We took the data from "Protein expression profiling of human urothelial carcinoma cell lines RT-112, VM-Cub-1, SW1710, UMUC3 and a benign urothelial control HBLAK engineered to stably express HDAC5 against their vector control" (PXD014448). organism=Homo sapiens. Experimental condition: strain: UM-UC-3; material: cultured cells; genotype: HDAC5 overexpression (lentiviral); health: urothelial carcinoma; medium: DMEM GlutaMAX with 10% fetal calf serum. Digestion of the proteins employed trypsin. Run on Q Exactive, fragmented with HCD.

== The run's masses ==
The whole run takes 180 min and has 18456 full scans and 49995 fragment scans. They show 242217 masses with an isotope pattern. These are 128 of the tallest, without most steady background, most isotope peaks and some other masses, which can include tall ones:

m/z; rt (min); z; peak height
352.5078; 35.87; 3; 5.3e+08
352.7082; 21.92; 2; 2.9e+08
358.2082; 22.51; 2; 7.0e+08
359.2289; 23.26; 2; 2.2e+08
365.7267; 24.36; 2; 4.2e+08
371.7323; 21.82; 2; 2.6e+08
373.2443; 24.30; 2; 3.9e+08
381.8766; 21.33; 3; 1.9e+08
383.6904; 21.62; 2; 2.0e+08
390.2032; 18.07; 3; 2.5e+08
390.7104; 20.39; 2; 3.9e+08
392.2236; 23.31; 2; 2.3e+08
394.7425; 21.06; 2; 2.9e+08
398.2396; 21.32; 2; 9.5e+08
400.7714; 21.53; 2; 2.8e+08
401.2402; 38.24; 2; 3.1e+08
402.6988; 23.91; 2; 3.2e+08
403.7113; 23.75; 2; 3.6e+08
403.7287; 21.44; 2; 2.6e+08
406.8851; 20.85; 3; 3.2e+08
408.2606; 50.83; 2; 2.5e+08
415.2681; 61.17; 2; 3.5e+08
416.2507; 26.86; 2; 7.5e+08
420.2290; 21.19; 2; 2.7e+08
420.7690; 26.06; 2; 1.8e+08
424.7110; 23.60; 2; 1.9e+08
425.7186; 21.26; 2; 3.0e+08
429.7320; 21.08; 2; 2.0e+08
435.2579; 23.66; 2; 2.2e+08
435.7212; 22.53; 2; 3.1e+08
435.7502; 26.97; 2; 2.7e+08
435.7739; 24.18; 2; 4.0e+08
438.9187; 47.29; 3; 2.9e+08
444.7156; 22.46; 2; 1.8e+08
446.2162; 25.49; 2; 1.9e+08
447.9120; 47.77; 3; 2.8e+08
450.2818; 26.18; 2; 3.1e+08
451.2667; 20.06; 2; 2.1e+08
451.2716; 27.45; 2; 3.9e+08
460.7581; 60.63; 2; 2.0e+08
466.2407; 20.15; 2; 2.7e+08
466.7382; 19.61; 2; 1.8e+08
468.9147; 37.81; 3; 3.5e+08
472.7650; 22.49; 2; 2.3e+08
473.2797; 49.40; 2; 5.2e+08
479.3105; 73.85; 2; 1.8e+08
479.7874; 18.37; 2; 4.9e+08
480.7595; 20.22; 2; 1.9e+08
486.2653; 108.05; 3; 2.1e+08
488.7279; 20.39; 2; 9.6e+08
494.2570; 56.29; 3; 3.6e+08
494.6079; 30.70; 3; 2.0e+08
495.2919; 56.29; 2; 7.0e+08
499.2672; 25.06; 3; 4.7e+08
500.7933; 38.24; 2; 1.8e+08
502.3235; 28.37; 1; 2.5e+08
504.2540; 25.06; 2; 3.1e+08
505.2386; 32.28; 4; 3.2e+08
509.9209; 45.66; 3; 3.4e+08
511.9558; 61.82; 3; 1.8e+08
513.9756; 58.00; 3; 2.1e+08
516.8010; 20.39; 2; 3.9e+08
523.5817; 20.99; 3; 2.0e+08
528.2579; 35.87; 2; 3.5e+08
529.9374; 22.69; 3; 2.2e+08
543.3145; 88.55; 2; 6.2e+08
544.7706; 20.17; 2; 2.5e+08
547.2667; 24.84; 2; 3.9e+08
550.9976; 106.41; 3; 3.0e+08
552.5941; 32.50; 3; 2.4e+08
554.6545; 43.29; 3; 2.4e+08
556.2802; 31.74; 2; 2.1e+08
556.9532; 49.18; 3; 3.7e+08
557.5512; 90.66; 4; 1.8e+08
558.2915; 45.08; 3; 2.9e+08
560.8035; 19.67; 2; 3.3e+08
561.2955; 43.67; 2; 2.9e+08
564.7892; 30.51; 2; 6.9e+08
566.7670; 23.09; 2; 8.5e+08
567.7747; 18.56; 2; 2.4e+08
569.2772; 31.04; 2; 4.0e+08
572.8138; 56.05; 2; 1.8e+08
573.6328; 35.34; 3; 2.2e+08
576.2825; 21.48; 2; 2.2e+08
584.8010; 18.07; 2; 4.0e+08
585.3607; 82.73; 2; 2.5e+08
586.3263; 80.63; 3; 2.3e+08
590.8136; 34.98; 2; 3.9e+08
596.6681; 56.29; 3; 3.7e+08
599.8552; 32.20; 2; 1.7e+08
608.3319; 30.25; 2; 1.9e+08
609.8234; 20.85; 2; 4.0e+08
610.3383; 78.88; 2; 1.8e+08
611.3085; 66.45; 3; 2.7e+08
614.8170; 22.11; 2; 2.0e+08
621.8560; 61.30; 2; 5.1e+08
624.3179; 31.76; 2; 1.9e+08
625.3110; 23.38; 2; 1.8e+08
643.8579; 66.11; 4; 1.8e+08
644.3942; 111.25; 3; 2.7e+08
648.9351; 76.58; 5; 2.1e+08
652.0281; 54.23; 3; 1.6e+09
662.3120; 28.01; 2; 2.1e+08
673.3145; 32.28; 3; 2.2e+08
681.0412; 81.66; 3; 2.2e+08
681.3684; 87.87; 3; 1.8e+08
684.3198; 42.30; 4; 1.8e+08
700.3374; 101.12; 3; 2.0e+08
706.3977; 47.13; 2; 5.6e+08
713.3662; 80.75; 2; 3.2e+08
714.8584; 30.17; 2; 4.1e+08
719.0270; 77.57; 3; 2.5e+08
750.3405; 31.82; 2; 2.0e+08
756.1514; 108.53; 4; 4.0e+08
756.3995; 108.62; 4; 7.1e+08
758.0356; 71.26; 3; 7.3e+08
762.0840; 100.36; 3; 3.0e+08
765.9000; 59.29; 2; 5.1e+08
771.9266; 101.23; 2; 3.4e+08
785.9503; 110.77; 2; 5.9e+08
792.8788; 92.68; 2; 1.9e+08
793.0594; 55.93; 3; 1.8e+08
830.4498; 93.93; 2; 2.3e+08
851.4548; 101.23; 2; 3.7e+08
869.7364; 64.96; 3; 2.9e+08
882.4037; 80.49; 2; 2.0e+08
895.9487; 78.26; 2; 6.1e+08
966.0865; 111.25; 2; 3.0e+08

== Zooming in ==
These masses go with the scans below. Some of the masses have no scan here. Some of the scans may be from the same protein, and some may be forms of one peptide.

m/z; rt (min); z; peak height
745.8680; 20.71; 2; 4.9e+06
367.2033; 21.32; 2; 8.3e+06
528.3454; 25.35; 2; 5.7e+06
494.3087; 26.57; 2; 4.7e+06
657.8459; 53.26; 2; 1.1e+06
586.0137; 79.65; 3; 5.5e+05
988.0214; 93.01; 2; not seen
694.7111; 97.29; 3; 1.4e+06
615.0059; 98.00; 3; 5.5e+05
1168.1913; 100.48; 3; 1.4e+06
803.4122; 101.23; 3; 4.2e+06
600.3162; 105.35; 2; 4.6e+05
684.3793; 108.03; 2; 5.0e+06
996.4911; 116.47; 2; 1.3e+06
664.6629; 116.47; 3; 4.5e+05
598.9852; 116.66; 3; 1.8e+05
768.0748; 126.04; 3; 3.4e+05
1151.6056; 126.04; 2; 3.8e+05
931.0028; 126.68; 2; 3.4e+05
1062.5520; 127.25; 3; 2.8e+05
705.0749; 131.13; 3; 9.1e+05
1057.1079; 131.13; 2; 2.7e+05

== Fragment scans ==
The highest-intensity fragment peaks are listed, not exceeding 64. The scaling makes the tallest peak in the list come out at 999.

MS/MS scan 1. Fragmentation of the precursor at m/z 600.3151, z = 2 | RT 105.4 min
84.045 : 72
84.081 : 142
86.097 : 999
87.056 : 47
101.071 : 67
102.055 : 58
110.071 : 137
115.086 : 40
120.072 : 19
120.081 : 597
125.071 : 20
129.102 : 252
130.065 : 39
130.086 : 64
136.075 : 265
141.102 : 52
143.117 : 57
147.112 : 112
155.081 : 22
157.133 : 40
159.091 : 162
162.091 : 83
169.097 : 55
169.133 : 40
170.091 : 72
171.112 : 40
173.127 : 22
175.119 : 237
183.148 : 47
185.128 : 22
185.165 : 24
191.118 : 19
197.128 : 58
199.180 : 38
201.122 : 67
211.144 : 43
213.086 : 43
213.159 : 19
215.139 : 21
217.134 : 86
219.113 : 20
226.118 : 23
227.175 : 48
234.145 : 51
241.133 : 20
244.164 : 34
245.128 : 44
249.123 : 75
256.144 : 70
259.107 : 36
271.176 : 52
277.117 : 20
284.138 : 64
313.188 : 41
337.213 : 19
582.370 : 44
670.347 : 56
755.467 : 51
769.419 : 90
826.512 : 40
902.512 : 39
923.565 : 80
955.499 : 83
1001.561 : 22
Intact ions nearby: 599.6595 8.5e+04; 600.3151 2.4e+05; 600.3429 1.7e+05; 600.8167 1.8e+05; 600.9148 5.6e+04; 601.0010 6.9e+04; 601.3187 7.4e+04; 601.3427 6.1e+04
Matched peaks: y1 +K 147.112, y2 +S 234.145, y6 670.347, y7 +V 769.419, y8 +W 955.499, b2 +FP 245.128, y1-H2O 129.102, y1-NH3 130.086, a2 217.134, K-NH3 immonium 84.081, F immonium 120.081, W immonium 159.091
Leading candidate: FPWVAFFASK 99%
From: Histone-lysine N-methyltransferase SETDB1 (SETDB1, Q15047)

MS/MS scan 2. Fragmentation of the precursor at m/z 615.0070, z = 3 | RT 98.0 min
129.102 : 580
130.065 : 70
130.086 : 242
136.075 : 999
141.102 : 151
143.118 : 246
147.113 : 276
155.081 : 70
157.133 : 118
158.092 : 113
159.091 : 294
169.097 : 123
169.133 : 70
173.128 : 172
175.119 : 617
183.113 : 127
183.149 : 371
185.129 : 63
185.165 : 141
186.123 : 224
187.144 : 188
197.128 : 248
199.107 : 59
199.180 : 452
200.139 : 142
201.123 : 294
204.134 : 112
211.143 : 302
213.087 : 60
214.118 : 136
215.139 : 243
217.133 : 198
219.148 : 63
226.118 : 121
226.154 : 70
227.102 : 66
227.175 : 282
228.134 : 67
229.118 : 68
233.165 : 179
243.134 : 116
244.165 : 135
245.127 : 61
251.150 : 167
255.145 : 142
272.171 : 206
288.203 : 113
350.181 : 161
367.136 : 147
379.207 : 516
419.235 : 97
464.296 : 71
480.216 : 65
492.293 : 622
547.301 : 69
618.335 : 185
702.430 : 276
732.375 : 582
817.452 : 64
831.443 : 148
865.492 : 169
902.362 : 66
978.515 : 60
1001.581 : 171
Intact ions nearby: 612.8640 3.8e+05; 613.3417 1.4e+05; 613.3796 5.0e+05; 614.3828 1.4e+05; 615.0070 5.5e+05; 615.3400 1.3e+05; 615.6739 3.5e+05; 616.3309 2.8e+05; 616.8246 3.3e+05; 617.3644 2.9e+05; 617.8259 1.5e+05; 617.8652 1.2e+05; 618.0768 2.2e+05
Matched peaks: y1 +R 175.119, y2 +P 272.171, y3 +F 419.235, y4 +Q 547.301, y5 +A 618.335, y6 +N 732.375, y7 +V 831.443, y8 +F 978.515, b3 +[Carbamidomethyl]-IAH 379.207, b4 +I 492.293, b6 +PL 702.430, b7 +Y 865.492, y1-NH3 158.092, y2-NH3 255.145, a1 143.118, a4 464.296, Y immonium 136.075
Leading candidate: [Carbamidomethyl]-IAHIPLYFVNAQFPR 50%; IAH[Carbamidomethyl]IPLYFVNAQFPR 25%
Positional isomers that this scan does not fully resolve.
From: Aladin (AAAS, Q9NRG9), if the peptide is right

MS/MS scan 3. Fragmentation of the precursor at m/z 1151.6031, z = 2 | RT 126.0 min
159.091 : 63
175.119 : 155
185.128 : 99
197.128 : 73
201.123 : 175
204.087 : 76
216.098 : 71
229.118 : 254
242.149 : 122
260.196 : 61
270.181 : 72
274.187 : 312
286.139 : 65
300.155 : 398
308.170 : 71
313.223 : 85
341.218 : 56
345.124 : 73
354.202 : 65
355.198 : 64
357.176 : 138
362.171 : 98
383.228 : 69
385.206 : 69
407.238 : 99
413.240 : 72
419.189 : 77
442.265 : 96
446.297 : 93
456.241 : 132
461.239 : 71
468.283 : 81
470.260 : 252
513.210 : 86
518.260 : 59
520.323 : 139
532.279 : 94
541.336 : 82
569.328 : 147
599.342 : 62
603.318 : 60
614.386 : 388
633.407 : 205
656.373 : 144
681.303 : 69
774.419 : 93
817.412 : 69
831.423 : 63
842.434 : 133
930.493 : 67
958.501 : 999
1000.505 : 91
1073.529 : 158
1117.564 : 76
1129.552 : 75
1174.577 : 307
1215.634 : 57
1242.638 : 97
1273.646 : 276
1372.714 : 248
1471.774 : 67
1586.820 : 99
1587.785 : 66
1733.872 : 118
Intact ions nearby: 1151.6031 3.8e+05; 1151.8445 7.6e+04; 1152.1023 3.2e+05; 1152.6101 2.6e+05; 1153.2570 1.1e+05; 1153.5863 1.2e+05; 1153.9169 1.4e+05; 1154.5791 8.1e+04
Matched peaks: y2 +LK 260.196, y4 +SV 446.297, y6 +PA 614.386, y7 +C[Carbamidomethyl] 774.419, y9 +PS 958.501, y10 +D 1073.529, y11 +T 1174.577, y12 +V 1273.646, y13 +V 1372.714, y14 +V 1471.774, y15 +D 1586.820, y16 +F 1733.872, b2 +DI 229.118, b3 +A 300.155, b4 +L 413.240, b5 +G 470.260, b6 +V 569.328, b8 +FD 831.423, b9 +V 930.493, a2 201.123, a5 442.265, a6 541.336, internal IA 185.128, internal ALG 242.149, internal LGV 270.181, internal ALGV 341.218, internal PSC[Carbamidomethyl] 345.124, internal PASV 355.198, internal VFD 362.171, internal GVFD 419.189, internal VFDV 461.239, internal PASVL 468.283, internal PSC[Carbamidomethyl]PA 513.210
Leading candidate: DIALGVFDVVVTDPSC[Carbamidomethyl]PASVLK 99%
From: TP53-binding protein 1 (TP53BP1, Q12888)

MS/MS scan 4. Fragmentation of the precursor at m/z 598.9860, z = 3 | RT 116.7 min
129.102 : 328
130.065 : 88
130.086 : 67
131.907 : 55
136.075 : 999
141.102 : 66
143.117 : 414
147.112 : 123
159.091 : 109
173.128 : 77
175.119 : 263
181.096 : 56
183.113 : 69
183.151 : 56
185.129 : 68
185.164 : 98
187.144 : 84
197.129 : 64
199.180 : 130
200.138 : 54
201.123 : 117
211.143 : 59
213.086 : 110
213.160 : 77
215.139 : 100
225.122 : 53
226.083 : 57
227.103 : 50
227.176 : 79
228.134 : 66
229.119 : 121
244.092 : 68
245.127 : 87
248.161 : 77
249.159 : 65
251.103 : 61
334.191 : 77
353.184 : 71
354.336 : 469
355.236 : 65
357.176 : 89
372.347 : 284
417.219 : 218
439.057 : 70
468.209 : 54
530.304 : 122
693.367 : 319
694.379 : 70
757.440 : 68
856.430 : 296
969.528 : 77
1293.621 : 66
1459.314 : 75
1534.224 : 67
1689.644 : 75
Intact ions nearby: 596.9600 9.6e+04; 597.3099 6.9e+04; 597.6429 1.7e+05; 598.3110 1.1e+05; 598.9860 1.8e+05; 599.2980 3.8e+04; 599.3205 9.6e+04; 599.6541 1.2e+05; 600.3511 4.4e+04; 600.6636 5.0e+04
Matched peaks: y1 +R 175.119, y3 +QN 417.219, y4 +L 530.304, y5 +Y 693.367, y6 +Y 856.430, b2 +LN 228.134, b3 +E 357.176, a2 200.138, internal QLL 355.236, Y immonium 136.075
Leading candidate: LNEVEQLLYYLQNR 99%
From: Kinesin-associated protein 3 (KIFAP3, Q92845)

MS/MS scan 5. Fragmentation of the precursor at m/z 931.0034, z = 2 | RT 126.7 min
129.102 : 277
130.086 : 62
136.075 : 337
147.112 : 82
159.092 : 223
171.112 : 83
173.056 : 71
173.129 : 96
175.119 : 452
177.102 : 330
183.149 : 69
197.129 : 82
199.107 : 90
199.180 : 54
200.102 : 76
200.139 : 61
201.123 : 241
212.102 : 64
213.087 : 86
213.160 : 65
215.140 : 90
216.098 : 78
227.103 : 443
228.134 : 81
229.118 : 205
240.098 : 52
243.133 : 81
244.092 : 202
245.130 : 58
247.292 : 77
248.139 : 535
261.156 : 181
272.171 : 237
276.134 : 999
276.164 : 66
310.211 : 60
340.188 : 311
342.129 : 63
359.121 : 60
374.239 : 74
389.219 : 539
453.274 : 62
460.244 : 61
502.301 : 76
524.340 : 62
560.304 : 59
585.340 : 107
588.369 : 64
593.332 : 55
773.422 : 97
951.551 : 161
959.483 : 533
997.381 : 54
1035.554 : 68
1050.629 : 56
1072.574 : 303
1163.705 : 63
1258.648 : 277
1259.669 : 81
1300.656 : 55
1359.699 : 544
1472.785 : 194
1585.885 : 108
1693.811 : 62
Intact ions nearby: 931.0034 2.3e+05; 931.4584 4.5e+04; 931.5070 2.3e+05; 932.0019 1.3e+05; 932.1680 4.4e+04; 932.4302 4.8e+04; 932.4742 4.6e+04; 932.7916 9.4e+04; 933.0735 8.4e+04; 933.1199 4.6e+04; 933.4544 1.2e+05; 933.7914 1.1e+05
Matched peaks: y1 +R 175.119, y7 773.422, y9 +GE 959.483, y10 +I 1072.574, y11 +W 1258.648, y12 +T 1359.699, y13 +I 1472.785, y14 +L 1585.885, b2 +[Carbamidomethyl]-FA 276.134, b3 +L 389.219, b4 +I 502.301, b5-H2O 585.340, a1 177.102, a2 248.139, internal IG 171.112, internal IT-H2O 197.129, internal IT 215.140, internal EN-CO 216.098, internal EN 244.092, W immonium 159.092
Leading candidate: [Carbamidomethyl]-FALITWIGENVSGLQR 70%
From: Coactosin-like protein (COTL1, Q14019), if the peptide is right

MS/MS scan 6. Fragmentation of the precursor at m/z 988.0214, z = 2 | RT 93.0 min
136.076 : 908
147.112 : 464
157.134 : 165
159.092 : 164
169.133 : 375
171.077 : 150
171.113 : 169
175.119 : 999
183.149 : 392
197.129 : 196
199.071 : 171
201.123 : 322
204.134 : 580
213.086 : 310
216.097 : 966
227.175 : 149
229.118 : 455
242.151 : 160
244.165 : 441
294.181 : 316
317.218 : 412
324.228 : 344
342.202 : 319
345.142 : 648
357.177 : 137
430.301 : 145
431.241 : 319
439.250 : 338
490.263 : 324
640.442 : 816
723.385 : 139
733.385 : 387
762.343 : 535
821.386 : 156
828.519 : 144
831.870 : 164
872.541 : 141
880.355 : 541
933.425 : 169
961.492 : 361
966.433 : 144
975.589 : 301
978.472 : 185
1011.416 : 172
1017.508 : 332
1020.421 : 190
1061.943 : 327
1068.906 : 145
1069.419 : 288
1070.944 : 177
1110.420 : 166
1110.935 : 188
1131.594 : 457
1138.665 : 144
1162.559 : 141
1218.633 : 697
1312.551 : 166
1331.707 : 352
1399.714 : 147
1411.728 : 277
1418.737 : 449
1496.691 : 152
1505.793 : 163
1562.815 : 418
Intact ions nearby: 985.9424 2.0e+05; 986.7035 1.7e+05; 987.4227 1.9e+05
Matched peaks: y1 +R 175.119, y4 +LSD 490.263, y6 +KD 733.385, y8 +LD 961.492, y10 +GI 1131.594, y11 +S 1218.633, y12 +L 1331.707, y13 +S 1418.737, y14 +S 1505.793, y15 +G 1562.815, b2 +ID 229.118, b3 +L 342.202, a2 201.123, internal AGS 216.097, internal LAG 242.151, internal DLAG 357.177
Leading candidate: IDLAGSSLSGILDKDLSDR 99%
From: SH3 domain-containing kinase-binding protein 1 (SH3KBP1, Q96B97)

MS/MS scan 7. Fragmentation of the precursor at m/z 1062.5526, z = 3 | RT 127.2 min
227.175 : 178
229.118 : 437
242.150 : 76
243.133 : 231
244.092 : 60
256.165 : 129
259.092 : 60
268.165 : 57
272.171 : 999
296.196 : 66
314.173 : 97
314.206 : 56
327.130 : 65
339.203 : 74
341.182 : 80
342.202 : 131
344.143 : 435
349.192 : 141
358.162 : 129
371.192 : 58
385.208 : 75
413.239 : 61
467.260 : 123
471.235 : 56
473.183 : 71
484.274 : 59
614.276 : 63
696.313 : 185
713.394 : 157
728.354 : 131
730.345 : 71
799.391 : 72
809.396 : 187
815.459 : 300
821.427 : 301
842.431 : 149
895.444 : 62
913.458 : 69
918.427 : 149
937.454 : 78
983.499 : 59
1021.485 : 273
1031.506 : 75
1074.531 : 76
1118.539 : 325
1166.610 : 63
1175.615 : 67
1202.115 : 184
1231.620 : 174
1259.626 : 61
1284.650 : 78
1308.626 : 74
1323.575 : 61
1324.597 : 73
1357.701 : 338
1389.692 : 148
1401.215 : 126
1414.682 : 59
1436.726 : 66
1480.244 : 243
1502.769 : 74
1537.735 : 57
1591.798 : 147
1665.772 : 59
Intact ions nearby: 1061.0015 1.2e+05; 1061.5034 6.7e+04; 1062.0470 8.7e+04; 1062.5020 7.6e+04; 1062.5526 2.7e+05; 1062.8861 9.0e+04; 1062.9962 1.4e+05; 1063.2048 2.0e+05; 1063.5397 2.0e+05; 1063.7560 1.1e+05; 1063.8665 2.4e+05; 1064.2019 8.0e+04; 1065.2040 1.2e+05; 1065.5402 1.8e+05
Matched peaks: y6 815.459, y9 +TC[Carbamidomethyl]V 1175.615, y13 1591.798, y17++ 1074.531, y19++ +AI 1166.610, y20++ +A 1202.115, y21++ +D 1259.626, y23++ +PV 1357.701, y24++ +S 1401.215, y25++ +A 1436.726, y26++ +S 1480.244, b2 +LL 227.175, b3 +S 314.206, b3-H2O 296.196, internal AAI 256.165, internal DAAI 371.192
Leading candidate: LLSASPVDAAIRVWDVSTETC[Carbamidomethyl]VPLPWFR 90%
From: Aladin (AAAS, Q9NRG9)

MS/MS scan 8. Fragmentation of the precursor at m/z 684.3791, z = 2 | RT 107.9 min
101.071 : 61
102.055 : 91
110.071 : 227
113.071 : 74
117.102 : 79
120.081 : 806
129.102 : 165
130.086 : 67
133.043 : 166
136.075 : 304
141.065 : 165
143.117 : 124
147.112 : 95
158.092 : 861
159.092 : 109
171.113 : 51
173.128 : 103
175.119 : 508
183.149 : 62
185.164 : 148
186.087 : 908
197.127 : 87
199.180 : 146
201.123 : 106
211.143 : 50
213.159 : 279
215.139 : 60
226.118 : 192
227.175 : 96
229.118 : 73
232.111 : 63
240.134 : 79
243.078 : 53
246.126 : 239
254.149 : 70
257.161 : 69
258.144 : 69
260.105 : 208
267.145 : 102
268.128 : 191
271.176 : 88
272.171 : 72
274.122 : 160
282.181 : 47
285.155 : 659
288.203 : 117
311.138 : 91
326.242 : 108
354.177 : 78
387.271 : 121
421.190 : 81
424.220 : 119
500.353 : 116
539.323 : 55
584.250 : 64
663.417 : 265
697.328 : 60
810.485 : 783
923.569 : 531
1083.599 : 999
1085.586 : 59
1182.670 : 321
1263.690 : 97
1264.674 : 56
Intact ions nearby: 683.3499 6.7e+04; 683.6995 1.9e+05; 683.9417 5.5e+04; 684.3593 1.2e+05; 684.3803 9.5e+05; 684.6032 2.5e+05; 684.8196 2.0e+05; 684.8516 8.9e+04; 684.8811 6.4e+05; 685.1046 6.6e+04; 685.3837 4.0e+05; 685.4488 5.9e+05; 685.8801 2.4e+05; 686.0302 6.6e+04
Matched peaks: y1 +R 175.119, y2 +L 288.203, y3 +V 387.271, y4 +L 500.353, y5 +Y 663.417, y6 +F 810.485, y7 +I 923.569, y8 +C[Carbamidomethyl] 1083.599, y9 +V 1182.670, b2 +NA 186.087, b3 +V 285.155, y2-NH3 271.176, b3-H2O 267.145, b3-NH3 268.128, a2 158.092, a3 257.161, internal AV-CO 143.117, internal AV 171.113, internal LV-CO 185.164, internal LV 213.159, internal VC[Carbamidomethyl]-CO 232.111, internal C[Carbamidomethyl]I-CO 246.126, internal VC[Carbamidomethyl] 260.105, internal C[Carbamidomethyl]I 274.122, internal FY 311.138, internal LVL 326.242, internal C[Carbamidomethyl]IF 421.190, internal IFY 424.220, internal C[Carbamidomethyl]IFY 584.250, F immonium 120.081, C(cam) immonium 133.043, Y immonium 136.075
Leading candidate: NAVC[Carbamidomethyl]IFYLVLR 99%
From: Squalene synthase (FDFT1, P37268)

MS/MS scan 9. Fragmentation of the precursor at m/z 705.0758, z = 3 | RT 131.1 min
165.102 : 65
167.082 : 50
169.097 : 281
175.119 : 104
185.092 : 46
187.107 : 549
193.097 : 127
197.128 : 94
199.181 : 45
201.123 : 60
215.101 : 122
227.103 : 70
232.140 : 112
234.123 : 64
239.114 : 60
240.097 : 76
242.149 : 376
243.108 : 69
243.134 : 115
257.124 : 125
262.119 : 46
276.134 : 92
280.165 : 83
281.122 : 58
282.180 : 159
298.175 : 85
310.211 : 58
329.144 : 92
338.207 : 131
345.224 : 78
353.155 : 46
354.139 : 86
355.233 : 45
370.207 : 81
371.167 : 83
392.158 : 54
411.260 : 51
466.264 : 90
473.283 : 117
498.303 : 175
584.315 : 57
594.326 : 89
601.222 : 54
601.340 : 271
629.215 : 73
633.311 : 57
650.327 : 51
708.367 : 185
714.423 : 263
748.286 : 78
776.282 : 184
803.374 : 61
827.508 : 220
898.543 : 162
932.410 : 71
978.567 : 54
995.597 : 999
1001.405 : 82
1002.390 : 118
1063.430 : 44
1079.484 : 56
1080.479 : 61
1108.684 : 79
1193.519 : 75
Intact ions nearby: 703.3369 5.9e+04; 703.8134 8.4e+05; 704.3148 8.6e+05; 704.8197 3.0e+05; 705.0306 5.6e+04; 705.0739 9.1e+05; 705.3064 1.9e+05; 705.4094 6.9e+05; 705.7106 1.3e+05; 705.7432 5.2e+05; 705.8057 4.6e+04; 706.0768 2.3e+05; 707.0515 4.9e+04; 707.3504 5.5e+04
Matched peaks: y1 +R 175.119, y2 +G 232.140, y3 +I 345.224, y4 +Q 473.283, y5 +Q 601.340, y6 +L 714.423, y7 +L 827.508, y8 +A 898.543, y9 +P 995.597, y9++ 498.303, y10 +L 1108.684, b3 +[Gln->pyro-Glu]-QII 338.207, b4 +Q 466.264, b5 +Q 594.326, b6 +N 708.367, y5-NH3 584.315, y9-NH3 978.567, a2 197.128, a3 310.211, internal PS-H2O 167.082, internal PA 169.097, internal PS 185.092, internal SL 201.123, internal IQ 242.149, internal QN 243.108, internal QQ 257.124, internal PSL-H2O 280.165, internal LPA 282.180, internal PSL 298.175, internal IIQ 355.233, internal IQQ 370.207, internal QQN 371.167, internal PSLL 411.260
Leading candidate: [Gln->pyro-Glu]-QIIQQNPSLLPALLQQIGR 99%
From: UV excision repair protein RAD23 homolog B (RAD23B, P54727)

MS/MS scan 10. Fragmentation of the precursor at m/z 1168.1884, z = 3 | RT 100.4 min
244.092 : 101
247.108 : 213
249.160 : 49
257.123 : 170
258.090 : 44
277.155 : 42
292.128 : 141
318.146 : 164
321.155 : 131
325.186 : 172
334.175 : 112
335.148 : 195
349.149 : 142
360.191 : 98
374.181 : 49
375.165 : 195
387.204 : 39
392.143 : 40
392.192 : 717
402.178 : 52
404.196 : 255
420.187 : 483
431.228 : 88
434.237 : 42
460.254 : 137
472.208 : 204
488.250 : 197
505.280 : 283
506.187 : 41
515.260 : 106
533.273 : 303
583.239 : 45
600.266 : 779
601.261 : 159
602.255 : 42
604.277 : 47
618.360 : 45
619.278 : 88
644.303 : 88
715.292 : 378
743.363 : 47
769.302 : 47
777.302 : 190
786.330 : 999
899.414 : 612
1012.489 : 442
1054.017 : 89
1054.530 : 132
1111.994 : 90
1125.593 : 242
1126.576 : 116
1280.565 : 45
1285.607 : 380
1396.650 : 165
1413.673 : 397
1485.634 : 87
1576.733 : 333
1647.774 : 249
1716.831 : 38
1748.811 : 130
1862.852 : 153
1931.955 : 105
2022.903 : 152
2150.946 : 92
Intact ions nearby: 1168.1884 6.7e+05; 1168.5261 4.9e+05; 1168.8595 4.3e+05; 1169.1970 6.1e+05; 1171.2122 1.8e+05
Matched peaks: y2 +C[Carbamidomethyl]R 335.148, y3 +H 472.208, y4 +Q 600.266, y5 +D 715.292, y6 +A 786.330, y7 +I 899.414, y8 +L 1012.489, y9 +L 1125.593, y10 +C[Carbamidomethyl] 1285.607, y11 +Q 1413.673, y12 +Y 1576.733, y13 +A 1647.774, y14 +T 1748.811, y15 +N 1862.852, y16 +C[Carbamidomethyl] 2022.903, y17 +Q 2150.946, y24++ 1485.634, b4 257.123, b5 +Y 420.187, b6 +I 533.273, y4-NH3 583.239, y4-NH3++ 292.128, y5-H2O++ 349.149, y6-NH3 769.302, y11-NH3 1396.650, b5-H2O 402.178, b6-H2O 515.260, a5 392.192, internal DQ 244.092, internal YI-CO 249.160, internal YI 277.155, internal GYI 334.175, internal C[Carbamidomethyl]LL 387.204, internal EDF 392.143
Leading candidate: AGAGYILEDFN[Deamidated]EAQC[Carbamidomethyl]NTAYQC[Carbamidomethyl]LLIADQHC[Carbamidomethyl]R 30%; AGAGYILEDFNEAQ[Deamidated]C[Carbamidomethyl]NTAYQC[Carbamidomethyl]LLIADQHC[Carbamidomethyl]R 30%; AGAGYILEDFNEAQC[Carbamidomethyl]NTAYQC[Carbamidomethyl]LLIADQHC[Carbamidomethyl]R picked at isotope +1 15%; AGAGYILEDFNEAQC[Carbamidomethyl]N[Deamidated]TAYQC[Carbamidomethyl]LLIADQHC[Carbamidomethyl]R 10%
From: TP53-binding protein 1 (TP53BP1, Q12888), if the peptide is right

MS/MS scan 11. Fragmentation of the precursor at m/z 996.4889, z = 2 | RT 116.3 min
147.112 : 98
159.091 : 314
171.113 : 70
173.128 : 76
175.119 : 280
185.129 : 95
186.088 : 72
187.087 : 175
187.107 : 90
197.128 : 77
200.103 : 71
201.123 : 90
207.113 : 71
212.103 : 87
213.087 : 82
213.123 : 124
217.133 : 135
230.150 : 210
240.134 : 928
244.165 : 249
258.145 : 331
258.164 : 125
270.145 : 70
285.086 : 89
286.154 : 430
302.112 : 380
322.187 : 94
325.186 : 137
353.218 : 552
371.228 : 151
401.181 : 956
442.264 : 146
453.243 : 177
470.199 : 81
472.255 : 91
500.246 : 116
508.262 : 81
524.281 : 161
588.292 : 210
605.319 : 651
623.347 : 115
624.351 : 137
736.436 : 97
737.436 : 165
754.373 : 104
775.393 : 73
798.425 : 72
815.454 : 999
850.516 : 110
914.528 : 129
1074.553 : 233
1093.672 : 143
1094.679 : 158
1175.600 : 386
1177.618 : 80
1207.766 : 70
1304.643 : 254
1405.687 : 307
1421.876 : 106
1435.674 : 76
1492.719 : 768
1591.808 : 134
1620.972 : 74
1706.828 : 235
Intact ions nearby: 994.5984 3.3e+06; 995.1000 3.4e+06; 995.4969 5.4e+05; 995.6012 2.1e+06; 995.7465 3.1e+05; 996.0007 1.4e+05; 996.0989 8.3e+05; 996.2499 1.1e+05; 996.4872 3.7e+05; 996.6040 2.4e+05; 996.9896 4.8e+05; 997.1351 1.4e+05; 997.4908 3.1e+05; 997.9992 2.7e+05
Relative to scan 7, this peptide measures about 1193.67 Da lighter. Recurring here: that scan's y6, y9 and y13.
Matched peaks: y1 +R 175.119, y2 +F 322.187, y3 +W 508.262, y4 +P 605.319, y6 +PL 815.454, y7 +V 914.528, y8 +C[Carbamidomethyl] 1074.553, y9 +T 1175.600, y10 +E 1304.643, y11 +T 1405.687, y12 +S 1492.719, y13 +V 1591.808, y14 +D 1706.828, b2 +VW 286.154, b3 +D 401.181, b4 +V 500.246, y4-NH3 588.292, y6-NH3 798.425, a4 472.255, internal VS 187.107, internal VP 197.128, internal WD 302.112, W immonium 159.091
Leading candidate: VWDVSTETC[Carbamidomethyl]VPLPWFR 99%
From: Aladin (AAAS, Q9NRG9)

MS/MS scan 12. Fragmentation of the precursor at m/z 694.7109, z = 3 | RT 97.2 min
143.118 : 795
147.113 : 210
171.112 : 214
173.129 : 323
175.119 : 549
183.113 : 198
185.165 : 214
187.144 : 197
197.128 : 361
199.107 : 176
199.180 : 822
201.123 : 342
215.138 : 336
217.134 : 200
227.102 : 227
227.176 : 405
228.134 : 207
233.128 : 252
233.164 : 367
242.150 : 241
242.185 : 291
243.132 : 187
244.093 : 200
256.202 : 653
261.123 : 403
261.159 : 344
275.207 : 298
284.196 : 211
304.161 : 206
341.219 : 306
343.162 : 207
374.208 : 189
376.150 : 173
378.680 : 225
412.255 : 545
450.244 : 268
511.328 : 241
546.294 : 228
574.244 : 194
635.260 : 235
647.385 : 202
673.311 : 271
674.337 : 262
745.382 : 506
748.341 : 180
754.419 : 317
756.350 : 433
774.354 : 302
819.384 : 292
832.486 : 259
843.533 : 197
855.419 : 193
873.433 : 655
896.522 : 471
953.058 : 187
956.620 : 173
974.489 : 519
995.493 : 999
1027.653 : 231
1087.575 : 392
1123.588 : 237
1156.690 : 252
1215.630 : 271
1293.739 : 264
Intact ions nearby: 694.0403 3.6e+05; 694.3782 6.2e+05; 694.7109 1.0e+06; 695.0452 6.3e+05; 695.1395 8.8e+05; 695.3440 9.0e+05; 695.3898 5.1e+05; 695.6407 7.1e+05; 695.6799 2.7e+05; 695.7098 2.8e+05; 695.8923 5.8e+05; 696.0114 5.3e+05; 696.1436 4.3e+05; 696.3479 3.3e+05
Matched peaks: y1 +R 175.119, y2 +E 304.161, y6 745.382, y7 +Q 873.433, y8 +T 974.489, y9 +L 1087.575, y10 +Q 1215.630, b1 +[Carbamidomethyl]-I 171.112, b2 +I 284.196, b3 +G 341.219, b4 +A 412.255, b5 +V 511.328, a1 143.118, a2 256.202, internal GAV 228.134, internal IGA 242.150, internal VDQ 343.162
Leading candidate: [Carbamidomethyl]-IIGAVDQIQLTQAQLEER 85%
From: Caveolae-associated protein 1 (CAVIN1, Q6NZI2)

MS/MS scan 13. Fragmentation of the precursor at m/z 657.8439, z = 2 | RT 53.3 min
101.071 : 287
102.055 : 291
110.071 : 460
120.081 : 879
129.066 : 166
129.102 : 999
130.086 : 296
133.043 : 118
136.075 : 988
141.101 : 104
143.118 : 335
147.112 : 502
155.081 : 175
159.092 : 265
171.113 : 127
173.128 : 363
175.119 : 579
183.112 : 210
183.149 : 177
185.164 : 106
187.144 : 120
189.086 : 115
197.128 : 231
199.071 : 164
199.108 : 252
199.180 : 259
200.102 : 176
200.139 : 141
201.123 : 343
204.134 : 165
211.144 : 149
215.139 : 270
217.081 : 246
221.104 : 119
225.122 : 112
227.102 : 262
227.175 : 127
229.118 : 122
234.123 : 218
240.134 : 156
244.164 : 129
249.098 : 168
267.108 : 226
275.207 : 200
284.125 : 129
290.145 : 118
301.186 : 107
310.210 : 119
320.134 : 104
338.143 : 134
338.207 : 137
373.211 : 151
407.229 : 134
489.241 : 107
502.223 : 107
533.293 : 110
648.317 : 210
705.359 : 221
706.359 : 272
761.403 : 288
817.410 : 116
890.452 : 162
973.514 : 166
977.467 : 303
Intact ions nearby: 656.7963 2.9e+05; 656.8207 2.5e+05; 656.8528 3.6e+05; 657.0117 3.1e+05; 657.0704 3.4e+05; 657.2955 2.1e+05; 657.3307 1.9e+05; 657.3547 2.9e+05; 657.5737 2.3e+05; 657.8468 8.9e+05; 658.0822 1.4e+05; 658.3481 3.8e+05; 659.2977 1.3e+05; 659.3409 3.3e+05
Matched peaks: y1 +K 147.112, y2 +K 275.207, y4 +EE 533.293, y5 +D 648.317, y6 +L 761.403, y7 +E 890.452, y8 +S 977.467, y8++ 489.241, b2 +[Gln->pyro-Glu]-QL 225.122, b3 +L 338.207, y1-H2O 129.102, y1-NH3 130.086, b4-H2O 407.229, a2 197.128, a3 310.210, Q immonium 101.071, E immonium 102.055
Leading candidate: [Gln->pyro-Glu]-QLLSELDEEKK 99%
From: SH3 domain-containing kinase-binding protein 1 (SH3KBP1, Q96B97)

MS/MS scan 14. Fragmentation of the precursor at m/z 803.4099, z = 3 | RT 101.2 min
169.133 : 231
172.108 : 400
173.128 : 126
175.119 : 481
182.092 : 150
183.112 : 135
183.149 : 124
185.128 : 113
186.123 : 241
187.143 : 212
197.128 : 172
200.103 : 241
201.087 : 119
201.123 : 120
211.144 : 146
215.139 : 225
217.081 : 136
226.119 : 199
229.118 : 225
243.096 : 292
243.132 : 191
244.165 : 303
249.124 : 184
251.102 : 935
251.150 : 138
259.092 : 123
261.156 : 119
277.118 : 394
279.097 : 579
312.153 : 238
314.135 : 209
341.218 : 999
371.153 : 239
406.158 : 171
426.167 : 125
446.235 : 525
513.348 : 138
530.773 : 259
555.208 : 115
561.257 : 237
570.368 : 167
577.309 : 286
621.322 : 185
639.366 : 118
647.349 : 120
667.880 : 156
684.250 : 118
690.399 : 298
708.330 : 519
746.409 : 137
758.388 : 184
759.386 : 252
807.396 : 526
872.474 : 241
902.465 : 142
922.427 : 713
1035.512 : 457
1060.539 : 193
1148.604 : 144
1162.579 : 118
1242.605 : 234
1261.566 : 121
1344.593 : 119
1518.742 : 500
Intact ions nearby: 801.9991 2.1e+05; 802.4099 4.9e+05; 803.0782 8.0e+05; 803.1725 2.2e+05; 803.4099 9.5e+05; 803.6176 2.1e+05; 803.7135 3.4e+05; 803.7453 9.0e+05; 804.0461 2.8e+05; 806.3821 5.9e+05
Matched peaks: y1 +R 175.119, y4 +AAE 446.235, y5 +D 561.257, y6 +F 708.330, y7 +V 807.396, y8 +D 922.427, y9 +L 1035.512, y10 +I 1148.604, y14 1518.742, b2 +QA 200.103, b2-H2O 182.092, b7-H2O 758.388, b12-NH3 1242.605, b12-H2O++ 621.322, a2 172.108, internal PSGE 371.153, internal PQTIH 577.309, b7-H2O isotope 759.386
Leading candidate: QAPQTIHLPSGEILDVFDAAER picked at isotope +1 70%; QAPQ[Deamidated]TIHLPSGEILDVFDAAER 10%
The extra dalton could be deamidation or an isotope peak.
From: Cytoplasmic aconitate hydratase (ACO1, P21399)

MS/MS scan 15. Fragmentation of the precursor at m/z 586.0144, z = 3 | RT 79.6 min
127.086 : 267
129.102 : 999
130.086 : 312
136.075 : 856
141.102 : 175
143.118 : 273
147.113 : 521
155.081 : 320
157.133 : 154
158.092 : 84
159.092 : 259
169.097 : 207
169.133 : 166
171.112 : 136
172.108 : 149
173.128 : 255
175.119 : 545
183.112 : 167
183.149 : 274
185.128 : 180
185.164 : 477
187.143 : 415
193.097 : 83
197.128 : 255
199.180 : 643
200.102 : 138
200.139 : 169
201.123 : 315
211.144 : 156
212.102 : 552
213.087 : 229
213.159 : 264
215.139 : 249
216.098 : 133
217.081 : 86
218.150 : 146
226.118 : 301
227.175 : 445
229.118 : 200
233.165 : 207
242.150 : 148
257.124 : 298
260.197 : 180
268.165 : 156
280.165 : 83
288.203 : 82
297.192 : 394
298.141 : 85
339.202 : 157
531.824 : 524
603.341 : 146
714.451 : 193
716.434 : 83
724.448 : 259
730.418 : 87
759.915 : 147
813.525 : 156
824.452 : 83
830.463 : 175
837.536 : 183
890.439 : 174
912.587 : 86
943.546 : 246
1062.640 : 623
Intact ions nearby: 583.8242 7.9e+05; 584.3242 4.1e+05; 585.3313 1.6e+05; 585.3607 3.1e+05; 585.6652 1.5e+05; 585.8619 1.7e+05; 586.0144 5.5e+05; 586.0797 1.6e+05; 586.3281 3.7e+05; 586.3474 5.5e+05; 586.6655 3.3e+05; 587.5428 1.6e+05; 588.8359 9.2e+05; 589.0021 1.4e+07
Matched peaks: y1 +R 175.119, y2 +L 288.203, y6 724.448, y7 +L 837.536, y9 +PQ 1062.640, y9++ 531.824, b2 +GP 155.081, b3 +G 212.102, y1-NH3 158.092, a2 127.086, internal GLA 242.150, internal AQG 257.124, internal PGL 268.165, internal LPQ 339.202
Leading candidate: GPGLAQGLPQLHSLVLR 99%
From: Leucine-rich repeat-containing protein 47 (LRRC47, Q8N1G4)

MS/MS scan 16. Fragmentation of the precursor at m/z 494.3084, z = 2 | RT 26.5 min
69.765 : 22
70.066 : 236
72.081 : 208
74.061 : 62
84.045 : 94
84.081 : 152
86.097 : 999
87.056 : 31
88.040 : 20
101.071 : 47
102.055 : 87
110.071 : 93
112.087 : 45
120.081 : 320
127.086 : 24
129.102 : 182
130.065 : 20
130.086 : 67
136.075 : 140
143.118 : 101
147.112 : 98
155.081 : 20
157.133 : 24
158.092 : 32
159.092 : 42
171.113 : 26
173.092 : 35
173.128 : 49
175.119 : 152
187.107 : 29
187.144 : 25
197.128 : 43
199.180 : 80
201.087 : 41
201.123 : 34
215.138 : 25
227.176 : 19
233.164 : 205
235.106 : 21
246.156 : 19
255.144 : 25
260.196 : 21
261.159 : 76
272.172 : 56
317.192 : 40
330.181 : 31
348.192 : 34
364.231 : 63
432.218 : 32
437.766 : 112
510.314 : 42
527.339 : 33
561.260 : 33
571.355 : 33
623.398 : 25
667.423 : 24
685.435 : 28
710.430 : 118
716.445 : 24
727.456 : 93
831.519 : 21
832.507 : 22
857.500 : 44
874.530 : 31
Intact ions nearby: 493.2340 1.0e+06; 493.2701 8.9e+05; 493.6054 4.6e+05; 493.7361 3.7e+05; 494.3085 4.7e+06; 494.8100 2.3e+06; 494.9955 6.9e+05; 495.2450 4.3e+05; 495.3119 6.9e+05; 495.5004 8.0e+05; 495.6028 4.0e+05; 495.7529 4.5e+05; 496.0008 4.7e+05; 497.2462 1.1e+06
Matched peaks: y1 +R 175.119, y2 +P 272.172, y4 +VR 527.339, y6 +SI 727.456, y6++ 364.231, y7 +F 874.530, y7++ 437.766, b2 +LF 261.159, b3 +S 348.192, b6 +IVR 716.445, y1-NH3 158.092, y2-NH3 255.144, y4-NH3 510.314, y5-NH3 623.398, y6-NH3 710.430, y7-NH3 857.500, b3-H2O 330.181, a2 233.164, internal SI-CO 173.128, internal SI 201.123, internal FS 235.106, P immonium 70.066, V immonium 72.081, L/I immonium 86.097, R-NH3 immonium 112.087, F immonium 120.081
Leading candidate: LFSIVRPR 99%
From: 5'-3' exoribonuclease 2 (XRN2, Q9H0D6)

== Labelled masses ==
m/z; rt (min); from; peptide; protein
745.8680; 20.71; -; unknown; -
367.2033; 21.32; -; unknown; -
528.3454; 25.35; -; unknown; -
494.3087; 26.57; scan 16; LFSIVRPR; XRN2
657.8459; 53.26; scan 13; [Gln->pyro-Glu]-QLLSELDEEKK; SH3KBP1
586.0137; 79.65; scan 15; GPGLAQGLPQLHSLVLR; LRRC47
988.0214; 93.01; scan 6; IDLAGSSLSGILDKDLSDR; SH3KBP1
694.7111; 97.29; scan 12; [Carbamidomethyl]-IIGAVDQIQLTQAQLEER; CAVIN1
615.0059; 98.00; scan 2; [Carbamidomethyl]-IAHIPLYFVNAQFPR (only a guess); AAAS, if the peptide is right
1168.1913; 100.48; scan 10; AGAGYILEDFN[Deamidated]EAQC[Carbamidomethyl]NTAYQC[Carbamidomethyl]LLIADQHC[Carbamidomethyl]R (only a guess); TP53BP1, if the peptide is right
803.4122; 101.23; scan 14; QAPQTIHLPSGEILDVFDAAER picked at isotope +1 (uncertain); ACO1
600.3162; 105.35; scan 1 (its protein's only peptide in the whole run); FPWVAFFASK; SETDB1 (rests on one peptide)
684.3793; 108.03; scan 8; NAVC[Carbamidomethyl]IFYLVLR; FDFT1
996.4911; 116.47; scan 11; VWDVSTETC[Carbamidomethyl]VPLPWFR; AAAS
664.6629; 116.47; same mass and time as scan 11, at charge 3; VWDVSTETC[Carbamidomethyl]VPLPWFR; AAAS
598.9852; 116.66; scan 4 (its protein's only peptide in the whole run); LNEVEQLLYYLQNR; KIFAP3 (rests on one peptide)
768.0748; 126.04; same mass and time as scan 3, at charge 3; DIALGVFDVVVTDPSC[Carbamidomethyl]PASVLK; TP53BP1
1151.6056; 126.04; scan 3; DIALGVFDVVVTDPSC[Carbamidomethyl]PASVLK; TP53BP1
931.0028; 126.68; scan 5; [Carbamidomethyl]-FALITWIGENVSGLQR (uncertain); COTL1, if the peptide is right
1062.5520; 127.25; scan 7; LLSASPVDAAIRVWDVSTETC[Carbamidomethyl]VPLPWFR; AAAS
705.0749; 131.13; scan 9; [Gln->pyro-Glu]-QIIQQNPSLLPALLQQIGR; RAD23B
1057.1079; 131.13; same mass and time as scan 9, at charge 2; [Gln->pyro-Glu]-QIIQQNPSLLPALLQQIGR; RAD23B

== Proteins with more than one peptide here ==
- Scans 6 and 13: 2 peptides of SH3 domain-containing kinase-binding protein 1 (SH3KBP1, Q96B97). These scans cover residues 439-457 and 636-646 of its 665 residues.
- Scans 7 and 11: 2 peptides of Aladin (AAAS, Q9NRG9). These scans cover residues 259-286 of its 546 residues. Scan 2 may belong here too.